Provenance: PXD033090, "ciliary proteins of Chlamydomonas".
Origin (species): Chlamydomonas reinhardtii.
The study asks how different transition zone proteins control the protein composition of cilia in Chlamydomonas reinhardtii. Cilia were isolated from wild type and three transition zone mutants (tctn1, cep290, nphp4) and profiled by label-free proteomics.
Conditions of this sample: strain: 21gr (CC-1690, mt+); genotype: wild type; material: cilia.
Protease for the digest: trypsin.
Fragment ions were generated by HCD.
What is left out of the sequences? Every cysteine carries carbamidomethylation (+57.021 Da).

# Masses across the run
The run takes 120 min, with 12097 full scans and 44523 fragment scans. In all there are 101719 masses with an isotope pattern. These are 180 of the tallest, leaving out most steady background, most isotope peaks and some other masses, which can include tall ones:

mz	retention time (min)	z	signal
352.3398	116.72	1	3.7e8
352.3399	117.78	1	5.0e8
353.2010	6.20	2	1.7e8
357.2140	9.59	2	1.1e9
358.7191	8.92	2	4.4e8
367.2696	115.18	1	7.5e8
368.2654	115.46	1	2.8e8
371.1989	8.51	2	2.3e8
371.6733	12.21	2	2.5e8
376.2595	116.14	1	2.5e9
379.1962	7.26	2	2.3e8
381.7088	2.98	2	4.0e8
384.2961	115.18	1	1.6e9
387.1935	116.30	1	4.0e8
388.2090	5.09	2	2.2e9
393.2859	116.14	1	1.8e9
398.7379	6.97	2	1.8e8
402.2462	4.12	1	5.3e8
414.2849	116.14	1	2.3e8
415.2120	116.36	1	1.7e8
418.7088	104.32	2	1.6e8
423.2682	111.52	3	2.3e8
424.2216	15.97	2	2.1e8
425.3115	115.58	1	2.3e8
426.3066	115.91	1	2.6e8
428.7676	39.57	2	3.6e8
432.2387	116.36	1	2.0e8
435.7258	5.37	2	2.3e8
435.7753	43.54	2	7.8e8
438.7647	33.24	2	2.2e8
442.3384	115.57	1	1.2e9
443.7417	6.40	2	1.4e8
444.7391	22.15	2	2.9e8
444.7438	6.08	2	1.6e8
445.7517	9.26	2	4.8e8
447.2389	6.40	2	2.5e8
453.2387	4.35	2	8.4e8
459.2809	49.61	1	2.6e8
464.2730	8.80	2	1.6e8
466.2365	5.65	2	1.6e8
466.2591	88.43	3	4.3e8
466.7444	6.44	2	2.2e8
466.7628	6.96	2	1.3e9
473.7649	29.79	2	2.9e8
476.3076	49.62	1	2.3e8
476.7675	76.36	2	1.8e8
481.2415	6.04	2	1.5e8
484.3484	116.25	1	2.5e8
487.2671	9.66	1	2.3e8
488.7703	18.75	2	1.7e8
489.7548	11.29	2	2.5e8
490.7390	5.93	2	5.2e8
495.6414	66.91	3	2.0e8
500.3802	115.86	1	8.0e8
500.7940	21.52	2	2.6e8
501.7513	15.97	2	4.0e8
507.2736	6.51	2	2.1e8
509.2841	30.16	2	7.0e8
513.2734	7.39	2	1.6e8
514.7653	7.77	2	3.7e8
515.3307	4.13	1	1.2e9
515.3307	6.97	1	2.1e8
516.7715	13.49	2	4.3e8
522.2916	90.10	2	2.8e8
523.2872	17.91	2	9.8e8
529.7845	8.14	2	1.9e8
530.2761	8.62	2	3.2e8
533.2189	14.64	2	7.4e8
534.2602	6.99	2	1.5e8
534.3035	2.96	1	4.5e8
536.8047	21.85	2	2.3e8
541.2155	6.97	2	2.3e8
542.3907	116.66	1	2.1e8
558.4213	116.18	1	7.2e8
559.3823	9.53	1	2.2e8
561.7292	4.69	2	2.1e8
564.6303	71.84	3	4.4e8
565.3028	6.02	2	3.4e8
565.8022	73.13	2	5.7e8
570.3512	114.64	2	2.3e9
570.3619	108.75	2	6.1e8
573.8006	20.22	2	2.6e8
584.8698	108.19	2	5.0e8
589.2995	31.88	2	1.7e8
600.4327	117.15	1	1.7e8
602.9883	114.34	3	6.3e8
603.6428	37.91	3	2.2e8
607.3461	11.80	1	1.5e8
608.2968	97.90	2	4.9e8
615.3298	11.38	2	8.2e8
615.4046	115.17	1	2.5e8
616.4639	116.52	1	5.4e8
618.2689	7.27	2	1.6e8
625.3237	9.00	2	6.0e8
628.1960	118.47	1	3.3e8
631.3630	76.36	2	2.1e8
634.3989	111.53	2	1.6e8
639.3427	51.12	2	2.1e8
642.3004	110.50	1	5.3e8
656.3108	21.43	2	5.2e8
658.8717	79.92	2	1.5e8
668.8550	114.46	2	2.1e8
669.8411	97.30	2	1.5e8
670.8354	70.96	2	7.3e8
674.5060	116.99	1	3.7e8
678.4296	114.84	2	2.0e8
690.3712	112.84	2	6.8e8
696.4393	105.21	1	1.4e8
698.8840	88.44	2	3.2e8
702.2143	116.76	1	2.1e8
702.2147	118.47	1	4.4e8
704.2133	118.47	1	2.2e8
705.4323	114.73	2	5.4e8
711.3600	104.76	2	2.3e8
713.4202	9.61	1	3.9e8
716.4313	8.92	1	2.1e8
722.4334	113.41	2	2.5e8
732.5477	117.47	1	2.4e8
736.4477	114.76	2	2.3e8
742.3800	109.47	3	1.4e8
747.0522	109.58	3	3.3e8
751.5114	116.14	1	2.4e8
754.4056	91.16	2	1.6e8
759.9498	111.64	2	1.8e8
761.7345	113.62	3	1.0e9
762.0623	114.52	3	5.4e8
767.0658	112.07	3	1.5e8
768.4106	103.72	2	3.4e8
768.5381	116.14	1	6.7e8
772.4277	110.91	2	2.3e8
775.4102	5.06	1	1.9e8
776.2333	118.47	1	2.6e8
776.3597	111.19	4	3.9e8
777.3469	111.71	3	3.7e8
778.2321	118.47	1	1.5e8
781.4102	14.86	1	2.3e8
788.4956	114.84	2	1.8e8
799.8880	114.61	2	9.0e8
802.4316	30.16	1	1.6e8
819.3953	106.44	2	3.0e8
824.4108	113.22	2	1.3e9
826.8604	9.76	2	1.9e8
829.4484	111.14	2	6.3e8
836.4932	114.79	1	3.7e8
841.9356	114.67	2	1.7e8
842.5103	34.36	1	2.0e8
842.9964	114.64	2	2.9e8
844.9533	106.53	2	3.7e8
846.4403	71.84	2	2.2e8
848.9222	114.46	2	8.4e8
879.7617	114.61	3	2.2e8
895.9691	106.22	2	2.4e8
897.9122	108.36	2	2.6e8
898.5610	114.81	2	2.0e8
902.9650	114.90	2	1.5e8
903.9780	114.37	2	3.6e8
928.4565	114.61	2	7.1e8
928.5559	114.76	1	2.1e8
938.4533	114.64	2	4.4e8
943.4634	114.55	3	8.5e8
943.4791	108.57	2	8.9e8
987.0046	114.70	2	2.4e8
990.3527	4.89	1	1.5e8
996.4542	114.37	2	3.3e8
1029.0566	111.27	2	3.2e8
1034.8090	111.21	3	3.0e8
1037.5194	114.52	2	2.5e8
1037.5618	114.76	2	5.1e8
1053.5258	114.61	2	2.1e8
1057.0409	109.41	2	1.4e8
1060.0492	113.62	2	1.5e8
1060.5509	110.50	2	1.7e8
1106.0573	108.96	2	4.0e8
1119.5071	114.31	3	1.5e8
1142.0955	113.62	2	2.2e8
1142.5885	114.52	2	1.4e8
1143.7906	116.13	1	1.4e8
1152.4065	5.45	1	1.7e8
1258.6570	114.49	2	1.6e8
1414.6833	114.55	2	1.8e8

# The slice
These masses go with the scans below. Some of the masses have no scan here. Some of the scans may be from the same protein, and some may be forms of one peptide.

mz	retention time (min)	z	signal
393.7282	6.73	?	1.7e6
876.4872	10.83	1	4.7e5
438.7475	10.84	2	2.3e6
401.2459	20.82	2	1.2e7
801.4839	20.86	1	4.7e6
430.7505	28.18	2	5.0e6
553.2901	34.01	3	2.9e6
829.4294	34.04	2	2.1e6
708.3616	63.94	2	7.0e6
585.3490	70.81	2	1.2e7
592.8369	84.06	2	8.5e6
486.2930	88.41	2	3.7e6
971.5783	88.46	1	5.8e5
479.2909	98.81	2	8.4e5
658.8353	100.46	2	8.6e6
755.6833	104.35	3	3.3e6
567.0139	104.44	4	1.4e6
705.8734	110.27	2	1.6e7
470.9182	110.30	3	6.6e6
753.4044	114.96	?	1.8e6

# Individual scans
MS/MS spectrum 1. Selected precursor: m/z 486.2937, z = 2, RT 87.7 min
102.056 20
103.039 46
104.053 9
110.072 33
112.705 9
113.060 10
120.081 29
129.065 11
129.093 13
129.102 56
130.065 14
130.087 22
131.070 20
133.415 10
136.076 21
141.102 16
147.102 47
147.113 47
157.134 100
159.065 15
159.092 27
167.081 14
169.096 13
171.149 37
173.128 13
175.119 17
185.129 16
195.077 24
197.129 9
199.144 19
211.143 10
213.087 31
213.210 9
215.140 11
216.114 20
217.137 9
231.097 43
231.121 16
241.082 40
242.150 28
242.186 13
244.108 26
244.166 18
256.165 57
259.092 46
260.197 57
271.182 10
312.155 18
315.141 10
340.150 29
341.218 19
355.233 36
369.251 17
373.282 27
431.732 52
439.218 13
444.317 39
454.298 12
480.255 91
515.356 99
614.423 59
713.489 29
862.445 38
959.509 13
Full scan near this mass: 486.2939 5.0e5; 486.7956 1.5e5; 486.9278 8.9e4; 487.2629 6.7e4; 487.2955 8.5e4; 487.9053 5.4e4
What it could be: {"EEVVAALLK": "near certain"}
Identified fragments: y(1) (147.113); y(2) (260.197); y(3) (373.282); y(4) (444.317); y(5) (515.356); y(6) (614.423); y(7) (713.489); b(2) (259.092); y(1)-H2O (129.102); y(1)-NH3 (130.087); y(2)-H2O (242.186); b(2)-H2O (241.082); b(3)-H2O (340.150); b(4)-H2O (439.218); a(1) (102.056); a(2) (231.097); internal VAA (242.150); internal AAL (256.165); internal VVAA (341.218); internal VAAL (355.233); internal AALL (369.251)

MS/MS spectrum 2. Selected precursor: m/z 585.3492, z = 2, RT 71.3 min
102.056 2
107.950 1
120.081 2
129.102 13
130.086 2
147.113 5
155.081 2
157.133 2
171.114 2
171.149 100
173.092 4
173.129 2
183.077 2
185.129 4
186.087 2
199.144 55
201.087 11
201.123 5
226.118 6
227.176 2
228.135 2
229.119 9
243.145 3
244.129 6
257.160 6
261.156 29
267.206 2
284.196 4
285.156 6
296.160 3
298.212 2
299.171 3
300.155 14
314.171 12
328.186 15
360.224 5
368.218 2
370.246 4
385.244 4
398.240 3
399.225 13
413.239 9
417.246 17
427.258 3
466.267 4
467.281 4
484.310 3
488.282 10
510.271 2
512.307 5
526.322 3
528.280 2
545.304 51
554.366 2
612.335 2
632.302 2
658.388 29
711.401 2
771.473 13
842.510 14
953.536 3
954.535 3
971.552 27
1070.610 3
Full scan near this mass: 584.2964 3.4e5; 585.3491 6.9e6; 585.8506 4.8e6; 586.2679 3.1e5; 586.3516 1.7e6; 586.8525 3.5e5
What it could be: {"VVEALLGAGVNK": "near certain"}
Identified fragments: y(1) (147.113); y(2) (261.156); y(3) (360.224); y(4) (417.246); y(5) (488.282); y(6) (545.304); y(7) (658.388); y(8) (771.473); y(9) (842.510); y(10) (971.552); y(11) (1070.610); b(2) (199.144); b(3) (328.186); b(4) (399.225); b(5) (512.307); y(1)-H2O (129.102); y(1)-NH3 (130.086); y(2)-H2O (243.145); y(2)-NH3 (244.129); y(6)-NH3 (528.280); y(10)-H2O (953.536); a(2) (171.149); a(5) (484.310); internal AL-CO (157.133); internal LG (171.114); internal EA-CO (173.092); internal EA-H2O (183.077); internal AL (185.129); internal GAG (186.087); internal EA (201.087); internal VE-CO (201.123); internal LL (227.176); internal AGV (228.135); internal VE (229.119); internal LLG (284.196); internal GAGV (285.156); internal EAL-H2O (296.160); internal ALL (298.212); internal LGAG (299.171); internal VEA (300.155); internal EAL (314.171); internal VEAL (413.239); internal EALL (427.258); imm. E (102.056); y(10)-H2O M+1 (954.535)

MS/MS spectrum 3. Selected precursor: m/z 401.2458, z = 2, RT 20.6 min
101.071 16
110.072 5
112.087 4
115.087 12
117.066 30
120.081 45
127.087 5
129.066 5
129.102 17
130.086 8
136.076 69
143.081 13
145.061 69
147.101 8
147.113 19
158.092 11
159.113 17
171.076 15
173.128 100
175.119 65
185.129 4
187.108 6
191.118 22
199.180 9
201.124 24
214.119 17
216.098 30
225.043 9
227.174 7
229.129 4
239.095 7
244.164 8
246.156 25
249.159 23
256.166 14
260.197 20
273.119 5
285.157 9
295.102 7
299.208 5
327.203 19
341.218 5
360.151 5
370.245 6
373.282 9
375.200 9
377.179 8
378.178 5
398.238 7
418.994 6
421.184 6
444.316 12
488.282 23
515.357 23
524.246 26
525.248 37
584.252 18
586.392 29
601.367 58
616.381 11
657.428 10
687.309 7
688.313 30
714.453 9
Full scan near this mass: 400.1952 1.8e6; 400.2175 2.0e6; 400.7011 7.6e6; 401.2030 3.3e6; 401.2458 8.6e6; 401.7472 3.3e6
What it could be: {"SGAAAALLK": "near certain"}
Identified fragments: y(1) (147.113); y(2) (260.197); y(3) (373.282); y(4) (444.316); y(5) (515.357); y(6) (586.392); y(7) (657.428); y(8) (714.453); b(2) (145.061); b(3) (216.098); y(1)-H2O (129.102); y(1)-NH3 (130.086); a(2) (117.066); internal AAA (214.119); internal AAL (256.166); internal AAAA (285.157); internal AAAL (327.203)

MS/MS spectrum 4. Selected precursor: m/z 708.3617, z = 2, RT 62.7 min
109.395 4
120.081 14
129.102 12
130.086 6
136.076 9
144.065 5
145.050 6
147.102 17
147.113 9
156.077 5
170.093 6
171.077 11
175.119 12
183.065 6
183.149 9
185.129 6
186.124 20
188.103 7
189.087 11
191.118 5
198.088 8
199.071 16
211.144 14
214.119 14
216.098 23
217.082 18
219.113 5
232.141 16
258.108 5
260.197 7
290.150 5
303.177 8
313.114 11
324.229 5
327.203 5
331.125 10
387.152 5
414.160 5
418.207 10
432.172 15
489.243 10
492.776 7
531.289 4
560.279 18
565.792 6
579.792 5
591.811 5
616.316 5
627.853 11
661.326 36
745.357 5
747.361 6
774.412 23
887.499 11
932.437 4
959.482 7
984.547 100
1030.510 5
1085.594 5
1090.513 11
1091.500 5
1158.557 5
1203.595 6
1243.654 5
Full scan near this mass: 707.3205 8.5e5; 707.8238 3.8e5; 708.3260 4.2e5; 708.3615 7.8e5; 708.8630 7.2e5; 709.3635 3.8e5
What it could be: {"DTNTPLLTAAGEGR": "near certain"}
Identified fragments: y(1) (175.119); y(2) (232.141); y(4) (418.207); y(5) (489.243); y(6) (560.279); y(7) (661.326); y(8) (774.412); y(9) (887.499); y(10) (984.547); y(10)++ (492.776); y(11) (1085.594); b(2) (217.082); b(3) (331.125); b(4) (432.172); y(12)-NH3++ (591.811); b(2)-H2O (199.071); b(3)-H2O (313.114); b(4)-H2O (414.160); a(2) (189.087); internal PL-CO (183.149); internal TN-CO (188.103); internal TN-H2O (198.088); internal PL (211.144); internal TN (216.098); internal AGE (258.108); internal PLL (324.229)

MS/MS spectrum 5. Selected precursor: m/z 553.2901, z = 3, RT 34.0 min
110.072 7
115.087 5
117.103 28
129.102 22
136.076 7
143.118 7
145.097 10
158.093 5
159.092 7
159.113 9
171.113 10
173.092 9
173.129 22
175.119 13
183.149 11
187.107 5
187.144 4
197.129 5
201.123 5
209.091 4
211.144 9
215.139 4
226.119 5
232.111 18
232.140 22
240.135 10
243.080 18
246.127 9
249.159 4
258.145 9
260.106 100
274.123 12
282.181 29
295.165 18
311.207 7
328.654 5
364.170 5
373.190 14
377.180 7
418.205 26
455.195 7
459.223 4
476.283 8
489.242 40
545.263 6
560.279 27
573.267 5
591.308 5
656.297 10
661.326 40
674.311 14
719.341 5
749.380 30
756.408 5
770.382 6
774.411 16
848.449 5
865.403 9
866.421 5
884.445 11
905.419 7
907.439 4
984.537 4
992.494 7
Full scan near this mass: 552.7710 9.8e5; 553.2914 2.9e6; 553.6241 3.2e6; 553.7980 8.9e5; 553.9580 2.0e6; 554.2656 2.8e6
Against scan 4, the neutral mass is about 242.14 Da heavier. The peaks in common include scan 4's y(1), y(2), y(4), y(5), y(6), y(7) and y(8). Moved by the same mass: scan 4's b(2) to 459.223 (b(4) here), b(3) to 573.267 (b(5) here), b(4) to 674.311 (b(6) here).
What it could be: {"NKDTNTPLLTAAGEGR": "near certain"}
Identified fragments: y(1) (175.119); y(2) (232.140); y(4) (418.205); y(5) (489.242); y(6) (560.279); y(7) (661.326); y(8) (774.411); b(4) (459.223); b(5) (573.267); b(6) (674.311); b(8) (884.445); y(1)-NH3 (158.093); b(2)-NH3 (226.119); b(6)-H2O (656.297); b(6)-H2O++ (328.654); b(7)-H2O++ (377.180)
Likely co-fragmented peptide: LGSVSADISTR/2 at m/z 553.30, with b(2) (171.113); b(3) (258.145); y(4) (476.283); y(5) (591.308); y(7) (749.380); y(8) (848.449); y(10) (992.494)

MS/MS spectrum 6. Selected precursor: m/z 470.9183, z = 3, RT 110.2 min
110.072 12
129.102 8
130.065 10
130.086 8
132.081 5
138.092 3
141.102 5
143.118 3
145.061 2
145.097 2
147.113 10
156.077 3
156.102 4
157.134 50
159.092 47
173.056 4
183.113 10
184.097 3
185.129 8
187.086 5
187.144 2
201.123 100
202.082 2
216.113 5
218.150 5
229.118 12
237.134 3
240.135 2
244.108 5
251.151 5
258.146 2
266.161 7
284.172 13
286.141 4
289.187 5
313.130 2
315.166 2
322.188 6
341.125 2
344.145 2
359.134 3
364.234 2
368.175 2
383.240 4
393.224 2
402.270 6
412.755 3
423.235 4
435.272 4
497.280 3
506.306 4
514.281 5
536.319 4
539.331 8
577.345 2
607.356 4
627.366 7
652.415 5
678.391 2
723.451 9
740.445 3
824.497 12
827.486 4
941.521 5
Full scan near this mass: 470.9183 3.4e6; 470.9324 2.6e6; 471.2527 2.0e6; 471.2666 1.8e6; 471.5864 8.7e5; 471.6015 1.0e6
What it could be: {"DLDGWTALHLAAK": "near certain"}
Identified fragments: y(1) (147.113); y(2) (218.150); y(3) (289.187); y(3)++ (145.097); y(4) (402.270); y(5) (539.331); y(6) (652.415); y(7) (723.451); y(8) (824.497); y(8)++ (412.755); b(2) (229.118); b(3) (344.145); y(1)-H2O (129.102); y(1)-NH3 (130.086); y(9)-NH3++ (497.280); a(2) (201.123); internal DG-CO (145.061); internal DG (173.056); internal GW-CO (216.113); internal GW (244.108); internal LH (251.151); internal LDG (286.141); internal ALH (322.188); internal DGW (359.134); internal LHL (364.234); internal HLAA (393.224); internal TALH (423.235); internal ALHL (435.272); imm. H (110.072); imm. W (159.092)
Likely co-fragmented peptide: AIDGLNSLLMVHK/3 at m/z 470.93, with b(2) (185.129); y(2) (284.172); y(3) (383.240); y(4) (514.281); y(5) (627.366); y(6) (740.445); y(7) (827.486); y(8) (941.521)

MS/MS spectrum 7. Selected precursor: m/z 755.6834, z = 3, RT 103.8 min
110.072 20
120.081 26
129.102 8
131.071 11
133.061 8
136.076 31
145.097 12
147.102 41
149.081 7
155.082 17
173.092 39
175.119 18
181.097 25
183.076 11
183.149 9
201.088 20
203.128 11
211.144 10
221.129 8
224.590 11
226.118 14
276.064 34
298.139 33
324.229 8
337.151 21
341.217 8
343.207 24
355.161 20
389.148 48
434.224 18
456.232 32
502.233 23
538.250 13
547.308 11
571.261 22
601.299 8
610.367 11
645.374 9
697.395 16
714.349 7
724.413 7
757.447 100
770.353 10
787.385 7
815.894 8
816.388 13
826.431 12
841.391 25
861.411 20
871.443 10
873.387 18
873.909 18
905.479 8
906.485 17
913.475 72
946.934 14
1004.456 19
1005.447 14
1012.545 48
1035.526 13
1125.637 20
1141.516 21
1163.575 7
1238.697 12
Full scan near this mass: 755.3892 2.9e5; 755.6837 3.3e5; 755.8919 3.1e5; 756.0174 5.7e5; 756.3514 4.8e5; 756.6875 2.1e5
What it could be: {"EAATFDGFTALHYAAQN[+0.9840]GHSR": "very likely", "EAATFDGFTALHYAAQ[+0.9840]NGHSR": "long shot"}
Identified fragments (best match): y(1) (175.119); y(4) (456.232); y(5) (571.261); y(7) (770.353); y(8) (841.391); y(9) (1004.456); y(10) (1141.516); y(14)++ (787.385); y(15)++ (815.894); y(17)++ (946.934); b(2) (201.088); b(2)-H2O (183.076); b(4)-H2O (355.161); b(5)-H2O (502.233); a(2) (173.092); imm. H (110.072); imm. F (120.081); imm. Y (136.076)

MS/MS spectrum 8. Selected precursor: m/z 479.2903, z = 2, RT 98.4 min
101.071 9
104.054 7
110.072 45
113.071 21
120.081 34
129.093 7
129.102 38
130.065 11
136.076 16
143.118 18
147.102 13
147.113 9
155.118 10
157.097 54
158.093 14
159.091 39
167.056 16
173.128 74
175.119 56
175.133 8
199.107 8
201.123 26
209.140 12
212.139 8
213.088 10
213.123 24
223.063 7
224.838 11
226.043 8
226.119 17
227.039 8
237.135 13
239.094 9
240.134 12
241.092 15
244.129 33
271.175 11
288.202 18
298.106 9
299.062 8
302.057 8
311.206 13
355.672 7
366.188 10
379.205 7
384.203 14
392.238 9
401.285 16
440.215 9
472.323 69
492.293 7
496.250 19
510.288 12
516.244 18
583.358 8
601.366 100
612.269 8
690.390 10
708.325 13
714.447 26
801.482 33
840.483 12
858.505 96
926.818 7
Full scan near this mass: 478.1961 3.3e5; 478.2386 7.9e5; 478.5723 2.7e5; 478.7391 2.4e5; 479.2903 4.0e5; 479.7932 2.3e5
What it could be: {"VGSLEALLR": "near certain"}
Identified fragments: y(1) (175.119); y(2) (288.202); y(3) (401.285); y(4) (472.323); y(5) (601.366); y(6) (714.447); y(7) (801.482); y(8) (858.505); b(2) (157.097); b(3) (244.129); y(1)-NH3 (158.093); y(2)-NH3 (271.175); y(5)-H2O (583.358); y(7)-H2O++ (392.238); y(8)-H2O (840.483); b(3)-H2O (226.119); a(2) (129.102); internal SL-CO (173.128); internal SL (201.123)

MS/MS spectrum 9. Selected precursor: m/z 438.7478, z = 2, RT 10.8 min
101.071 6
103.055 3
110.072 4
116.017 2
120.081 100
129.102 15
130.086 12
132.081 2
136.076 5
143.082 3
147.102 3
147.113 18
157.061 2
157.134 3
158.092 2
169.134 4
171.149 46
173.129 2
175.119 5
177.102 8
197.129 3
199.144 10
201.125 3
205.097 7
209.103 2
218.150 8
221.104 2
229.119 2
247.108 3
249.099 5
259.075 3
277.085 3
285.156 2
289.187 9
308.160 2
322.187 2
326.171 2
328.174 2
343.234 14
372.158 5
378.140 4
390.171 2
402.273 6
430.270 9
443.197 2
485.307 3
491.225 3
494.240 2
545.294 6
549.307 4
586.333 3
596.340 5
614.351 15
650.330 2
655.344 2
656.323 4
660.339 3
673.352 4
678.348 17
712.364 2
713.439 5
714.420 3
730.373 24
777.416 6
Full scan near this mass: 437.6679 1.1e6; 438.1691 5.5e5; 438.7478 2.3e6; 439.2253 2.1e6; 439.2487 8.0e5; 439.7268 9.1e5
What it could be: {"VVEM[+15.9949]LAAK": "near certain"}
Identified fragments: y(1) (147.113); y(2) (218.150); y(3) (289.187); y(4) (402.273); y(5) (549.307); y(6) (678.348); y(7) (777.416); b(2) (199.144); b(7) (730.373); y(1)-H2O (129.102); y(1)-NH3 (130.086); y(2)-NH3 (201.125); y(5)-CH4SO (485.307); y(6)-CH4SO (614.351); y(6)-H2O (660.339); b(7)-H2O (712.364); a(2) (171.149); internal EM[+15.9949]L-H2O (372.158); internal EM[+15.9949]L (390.171)

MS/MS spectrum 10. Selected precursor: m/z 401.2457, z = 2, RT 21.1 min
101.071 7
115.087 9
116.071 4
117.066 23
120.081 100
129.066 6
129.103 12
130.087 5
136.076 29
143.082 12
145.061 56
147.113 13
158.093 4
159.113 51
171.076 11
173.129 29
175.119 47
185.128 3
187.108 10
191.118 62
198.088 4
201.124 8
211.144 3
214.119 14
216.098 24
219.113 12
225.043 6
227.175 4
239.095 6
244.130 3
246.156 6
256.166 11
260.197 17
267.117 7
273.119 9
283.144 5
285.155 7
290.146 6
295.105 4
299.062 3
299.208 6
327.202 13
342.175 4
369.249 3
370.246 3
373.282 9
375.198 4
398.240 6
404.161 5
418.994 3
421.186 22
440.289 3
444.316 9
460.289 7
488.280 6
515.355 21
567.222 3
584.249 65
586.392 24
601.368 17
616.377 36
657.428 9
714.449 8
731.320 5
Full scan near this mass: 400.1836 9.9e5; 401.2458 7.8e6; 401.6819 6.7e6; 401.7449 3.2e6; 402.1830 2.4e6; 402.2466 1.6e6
The same precursor as scan 3. Shared peaks include scan 3's y(1), y(2), y(3), y(4), y(5), y(6), y(7) and y(8).
What it could be: {"SGAAAALLK": "near certain"}
Identified fragments: y(1) (147.113); y(2) (260.197); y(3) (373.282); y(4) (444.316); y(5) (515.355); y(6) (586.392); y(7) (657.428); y(8) (714.449); b(2) (145.061); b(3) (216.098); y(1)-H2O (129.103); y(1)-NH3 (130.087); b(3)-H2O (198.088); a(2) (117.066); internal AAA (214.119); internal AAL (256.166); internal AAAA (285.155); internal AAAL (327.202); internal AALL (369.249)

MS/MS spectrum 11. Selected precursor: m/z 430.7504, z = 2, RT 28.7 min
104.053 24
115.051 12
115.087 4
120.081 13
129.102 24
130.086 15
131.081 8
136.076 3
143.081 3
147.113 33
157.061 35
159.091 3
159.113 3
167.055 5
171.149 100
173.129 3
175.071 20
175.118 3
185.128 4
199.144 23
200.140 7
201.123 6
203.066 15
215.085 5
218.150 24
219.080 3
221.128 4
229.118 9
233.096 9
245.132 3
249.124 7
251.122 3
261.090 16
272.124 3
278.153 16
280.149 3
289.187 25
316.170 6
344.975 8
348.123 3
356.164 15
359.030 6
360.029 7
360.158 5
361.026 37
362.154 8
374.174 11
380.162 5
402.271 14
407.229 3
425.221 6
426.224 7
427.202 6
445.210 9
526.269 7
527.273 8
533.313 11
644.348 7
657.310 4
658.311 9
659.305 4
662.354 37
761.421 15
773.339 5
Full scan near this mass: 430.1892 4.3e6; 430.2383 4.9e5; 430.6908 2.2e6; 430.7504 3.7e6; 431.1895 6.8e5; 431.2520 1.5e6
Compared with scan 9, this peptide measures about 15.99 Da lighter. Recurring here: scan 9's b(2), y(1), y(2), y(3) and y(4). Shifted by that mass: scan 9's y(5) to 533.313, y(6) to 662.354, y(7) to 761.421.
What it could be: {"VVEMLAAK": "near certain"}
Identified fragments: y(1) (147.113); y(2) (218.150); y(3) (289.187); y(4) (402.271); y(5) (533.313); y(6) (662.354); y(7) (761.421); b(2) (199.144); y(1)-H2O (129.102); y(1)-NH3 (130.086); y(2)-H2O (200.140); y(2)-NH3 (201.123); y(6)-H2O (644.348); a(2) (171.149); internal AA-CO (115.087); internal AA (143.081); internal LA (185.128); internal VE (229.118); internal EM-CO (233.096); internal ML (245.132); internal EM (261.090); internal MLA (316.170); internal EML-H2O (356.164); internal VEM (360.158); internal EML (374.174); internal EMLA (445.210); imm. M (104.053)

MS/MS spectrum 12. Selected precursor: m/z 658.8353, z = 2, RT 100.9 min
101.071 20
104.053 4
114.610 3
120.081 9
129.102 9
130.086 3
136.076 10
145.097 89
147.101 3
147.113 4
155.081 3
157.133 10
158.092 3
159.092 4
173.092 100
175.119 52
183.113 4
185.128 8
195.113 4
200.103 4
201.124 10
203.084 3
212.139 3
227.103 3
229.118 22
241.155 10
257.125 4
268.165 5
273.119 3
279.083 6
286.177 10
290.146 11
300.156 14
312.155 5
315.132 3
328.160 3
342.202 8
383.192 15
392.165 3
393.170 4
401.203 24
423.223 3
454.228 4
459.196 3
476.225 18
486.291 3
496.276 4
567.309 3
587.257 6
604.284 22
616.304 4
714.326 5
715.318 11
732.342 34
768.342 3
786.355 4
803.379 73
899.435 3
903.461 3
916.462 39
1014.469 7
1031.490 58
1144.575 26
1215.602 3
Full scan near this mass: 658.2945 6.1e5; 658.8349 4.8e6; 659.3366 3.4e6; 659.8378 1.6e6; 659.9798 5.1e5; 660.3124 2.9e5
What it could be: {"TALDLAQQWDR": "near certain"}
Identified fragments: y(1) (175.119); y(2) (290.146); y(3) (476.225); y(4) (604.284); y(5) (732.342); y(6) (803.379); y(7) (916.462); y(8) (1031.490); y(9) (1144.575); y(10) (1215.602); b(2) (173.092); b(3) (286.177); b(4) (401.203); y(1)-NH3 (158.092); y(2)-NH3 (273.119); y(3)-NH3 (459.196); y(4)-NH3 (587.257); y(5)-H2O (714.326); y(5)-NH3 (715.318); y(6)-NH3 (786.355); y(7)-NH3 (899.435); y(8)-NH3 (1014.469); b(2)-H2O (155.081); b(3)-H2O (268.165); b(4)-H2O (383.192); b(5)-H2O (496.276); b(6)-H2O (567.309); a(2) (145.097); internal AL-CO (157.133); internal AL (185.128); internal AQ (200.103); internal LD-CO (201.124); internal LD (229.118); internal QQ (257.125); internal ALD (300.156); internal AQQ (328.160); internal LDL (342.202); imm. Q (101.071); imm. W (159.092)

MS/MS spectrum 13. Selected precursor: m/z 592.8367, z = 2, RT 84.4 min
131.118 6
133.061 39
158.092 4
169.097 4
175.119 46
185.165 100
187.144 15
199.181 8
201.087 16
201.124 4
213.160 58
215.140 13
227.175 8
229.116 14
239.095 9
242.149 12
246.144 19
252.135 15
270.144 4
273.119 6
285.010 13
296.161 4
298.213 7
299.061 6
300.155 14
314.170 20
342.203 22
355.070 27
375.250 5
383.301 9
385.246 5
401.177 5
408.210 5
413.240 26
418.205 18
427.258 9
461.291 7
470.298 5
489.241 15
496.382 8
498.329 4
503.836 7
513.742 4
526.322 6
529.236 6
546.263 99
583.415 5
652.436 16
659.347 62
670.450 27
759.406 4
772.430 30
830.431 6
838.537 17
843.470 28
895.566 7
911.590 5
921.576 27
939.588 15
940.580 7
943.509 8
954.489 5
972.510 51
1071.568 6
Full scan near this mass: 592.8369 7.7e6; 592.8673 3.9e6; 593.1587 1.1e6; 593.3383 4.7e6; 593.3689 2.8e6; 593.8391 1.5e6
What it could be: {"LVEALLGAGADR": "near certain"}
Identified fragments: y(1) (175.119); y(4) (418.205); y(5) (489.241); y(6) (546.263); y(7) (659.347); y(8) (772.430); y(9) (843.470); y(10) (972.510); b(2) (213.160); b(3) (342.203); b(4) (413.240); b(5) (526.322); y(1)-NH3 (158.092); y(2)-NH3 (273.119); y(4)-NH3 (401.177); y(6)-NH3 (529.236); a(2) (185.165); a(4) (385.246); a(5) (498.329); internal LL-CO (199.181); internal EA (201.087); internal VE-CO (201.124); internal LL (227.175); internal VE (229.116); internal LGA (242.149); internal EAL-H2O (296.161); internal ALL (298.213); internal VEA (300.155); internal EAL (314.170); internal EALL (427.258)

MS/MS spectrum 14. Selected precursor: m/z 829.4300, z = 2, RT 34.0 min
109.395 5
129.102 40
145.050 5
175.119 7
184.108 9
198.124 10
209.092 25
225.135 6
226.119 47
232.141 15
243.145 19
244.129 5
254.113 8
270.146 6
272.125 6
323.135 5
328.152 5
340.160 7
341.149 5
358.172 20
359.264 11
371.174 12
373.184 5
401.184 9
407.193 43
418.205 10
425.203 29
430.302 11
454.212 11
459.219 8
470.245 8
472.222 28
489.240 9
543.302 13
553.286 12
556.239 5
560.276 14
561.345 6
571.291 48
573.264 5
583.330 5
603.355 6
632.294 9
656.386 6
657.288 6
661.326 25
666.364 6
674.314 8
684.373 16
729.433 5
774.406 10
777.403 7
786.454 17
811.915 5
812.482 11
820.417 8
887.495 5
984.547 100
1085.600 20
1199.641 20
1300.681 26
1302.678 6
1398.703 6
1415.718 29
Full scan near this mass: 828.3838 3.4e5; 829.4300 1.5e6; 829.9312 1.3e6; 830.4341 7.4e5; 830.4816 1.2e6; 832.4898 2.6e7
The same neutral mass as scan 5, in a different charge state and at about the same time. The peaks in common include scan 5's b(6), y(1), y(2), y(4), y(5), y(6), y(7) and y(8).
What it could be: {"NKDTNTPLLTAAGEGR": "near certain"}
Identified fragments: y(1) (175.119); y(2) (232.141); y(4) (418.205); y(5) (489.240); y(6) (560.276); y(7) (661.326); y(8) (774.406); y(9) (887.495); y(10) (984.547); y(11) (1085.600); y(11)++ (543.302); y(12) (1199.641); y(13) (1300.681); y(14) (1415.718); b(2) (243.145); b(3) (358.172); b(4) (459.219); b(5) (573.264); b(6) (674.314); b(2)-H2O (225.135); b(2)-NH3 (226.119); b(3)-H2O (340.160); b(3)-NH3 (341.149); b(5)-NH3 (556.239); b(6)-NH3 (657.288); p-H2O++ (820.417); internal KD (244.129)

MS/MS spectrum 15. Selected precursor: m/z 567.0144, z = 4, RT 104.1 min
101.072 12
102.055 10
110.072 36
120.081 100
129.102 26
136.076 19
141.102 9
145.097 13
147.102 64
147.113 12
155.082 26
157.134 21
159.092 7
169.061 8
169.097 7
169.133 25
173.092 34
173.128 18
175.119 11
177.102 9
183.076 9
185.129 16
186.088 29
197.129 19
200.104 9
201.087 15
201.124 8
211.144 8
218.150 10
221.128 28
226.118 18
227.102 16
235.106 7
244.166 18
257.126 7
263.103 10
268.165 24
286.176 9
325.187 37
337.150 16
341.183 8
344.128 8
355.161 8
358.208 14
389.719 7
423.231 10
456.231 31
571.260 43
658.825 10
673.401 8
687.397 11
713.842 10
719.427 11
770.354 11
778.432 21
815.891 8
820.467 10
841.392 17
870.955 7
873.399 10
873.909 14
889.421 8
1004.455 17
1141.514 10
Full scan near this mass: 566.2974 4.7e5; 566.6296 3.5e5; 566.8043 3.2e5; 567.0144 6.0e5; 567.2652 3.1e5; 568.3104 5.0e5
Same neutral mass as scan 7, in a different charge state and at about the same time. Recurring here: scan 7's y(1), y(4), y(5), y(7), y(8), y(9), y(10) and y(15)++.
What it could be: {"EAATFDGFTALHYAAQN[+0.9840]GHSR": "very likely"}
Identified fragments: y(1) (175.119); y(4) (456.231); y(5) (571.260); y(7) (770.354); y(8) (841.392); y(9) (1004.455); y(10) (1141.514); y(13)++ (713.842); y(15)++ (815.891); y(16)++ (873.399); b(2) (201.087); b(2)-H2O (183.076); b(4)-H2O (355.161); a(1) (102.055); a(2) (173.092); internal TAL-H2O (268.165); internal TAL (286.176); imm. Q (101.072); imm. H (110.072); imm. F (120.081); imm. Y (136.076); y(16)++ M+1 (873.909)

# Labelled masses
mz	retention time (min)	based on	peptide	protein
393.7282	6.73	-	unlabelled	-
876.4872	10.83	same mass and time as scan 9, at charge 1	VVEM[+15.9949]LAAK	Uncharacterized protein (A0A2K3CS38)
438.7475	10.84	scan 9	VVEM[+15.9949]LAAK	Uncharacterized protein (A0A2K3CS38)
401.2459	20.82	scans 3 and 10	SGAAAALLK	Uncharacterized protein (A0A2K3CS38)
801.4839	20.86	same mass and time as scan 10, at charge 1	SGAAAALLK	Uncharacterized protein (A0A2K3CS38)
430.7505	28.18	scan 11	VVEMLAAK	Uncharacterized protein (A0A2K3CS38)
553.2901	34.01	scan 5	NKDTNTPLLTAAGEGR	Uncharacterized protein (A0A2K3CS38)
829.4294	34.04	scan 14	NKDTNTPLLTAAGEGR	Uncharacterized protein (A0A2K3CS38)
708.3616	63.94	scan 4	DTNTPLLTAAGEGR	Uncharacterized protein (A0A2K3CS38)
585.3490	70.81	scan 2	VVEALLGAGVNK	Uncharacterized protein (A0A2K3CS38)
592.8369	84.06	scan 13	LVEALLGAGADR	Uncharacterized protein (A0A2K3CS38)
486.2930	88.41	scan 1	EEVVAALLK	Uncharacterized protein (A0A2K3CS38)
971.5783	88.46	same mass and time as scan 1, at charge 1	EEVVAALLK	Uncharacterized protein (A0A2K3CS38)
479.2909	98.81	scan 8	VGSLEALLR	Uncharacterized protein (A0A2K3CS38)
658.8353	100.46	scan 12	TALDLAQQWDR	Uncharacterized protein (A0A2K3CS38)
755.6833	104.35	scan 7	EAATFDGFTALHYAAQN[+0.9840]GHSR (site uncertain)	Uncharacterized protein (A0A2K3CS38)
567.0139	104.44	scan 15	EAATFDGFTALHYAAQN[+0.9840]GHSR	Uncharacterized protein (A0A2K3CS38)
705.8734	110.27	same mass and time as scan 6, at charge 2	DLDGWTALHLAAK	Uncharacterized protein (A0A2K3CS38)
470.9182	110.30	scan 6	DLDGWTALHLAAK	Uncharacterized protein (A0A2K3CS38)
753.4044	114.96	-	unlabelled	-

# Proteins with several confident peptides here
- Scans 1, 2, 3, 4, 5, 6, 7, 8, 9, 10, 11, 12, 13, 14 and 15: 11 peptides of Uncharacterized protein (CHLRE_17g746697v5, A0A2K3CS38). These scans cover residues 87-102, 105-116, 244-252, 258-290, 390-398, 440-452, 456-464, 478-488 and 491-498 of its 504 residues.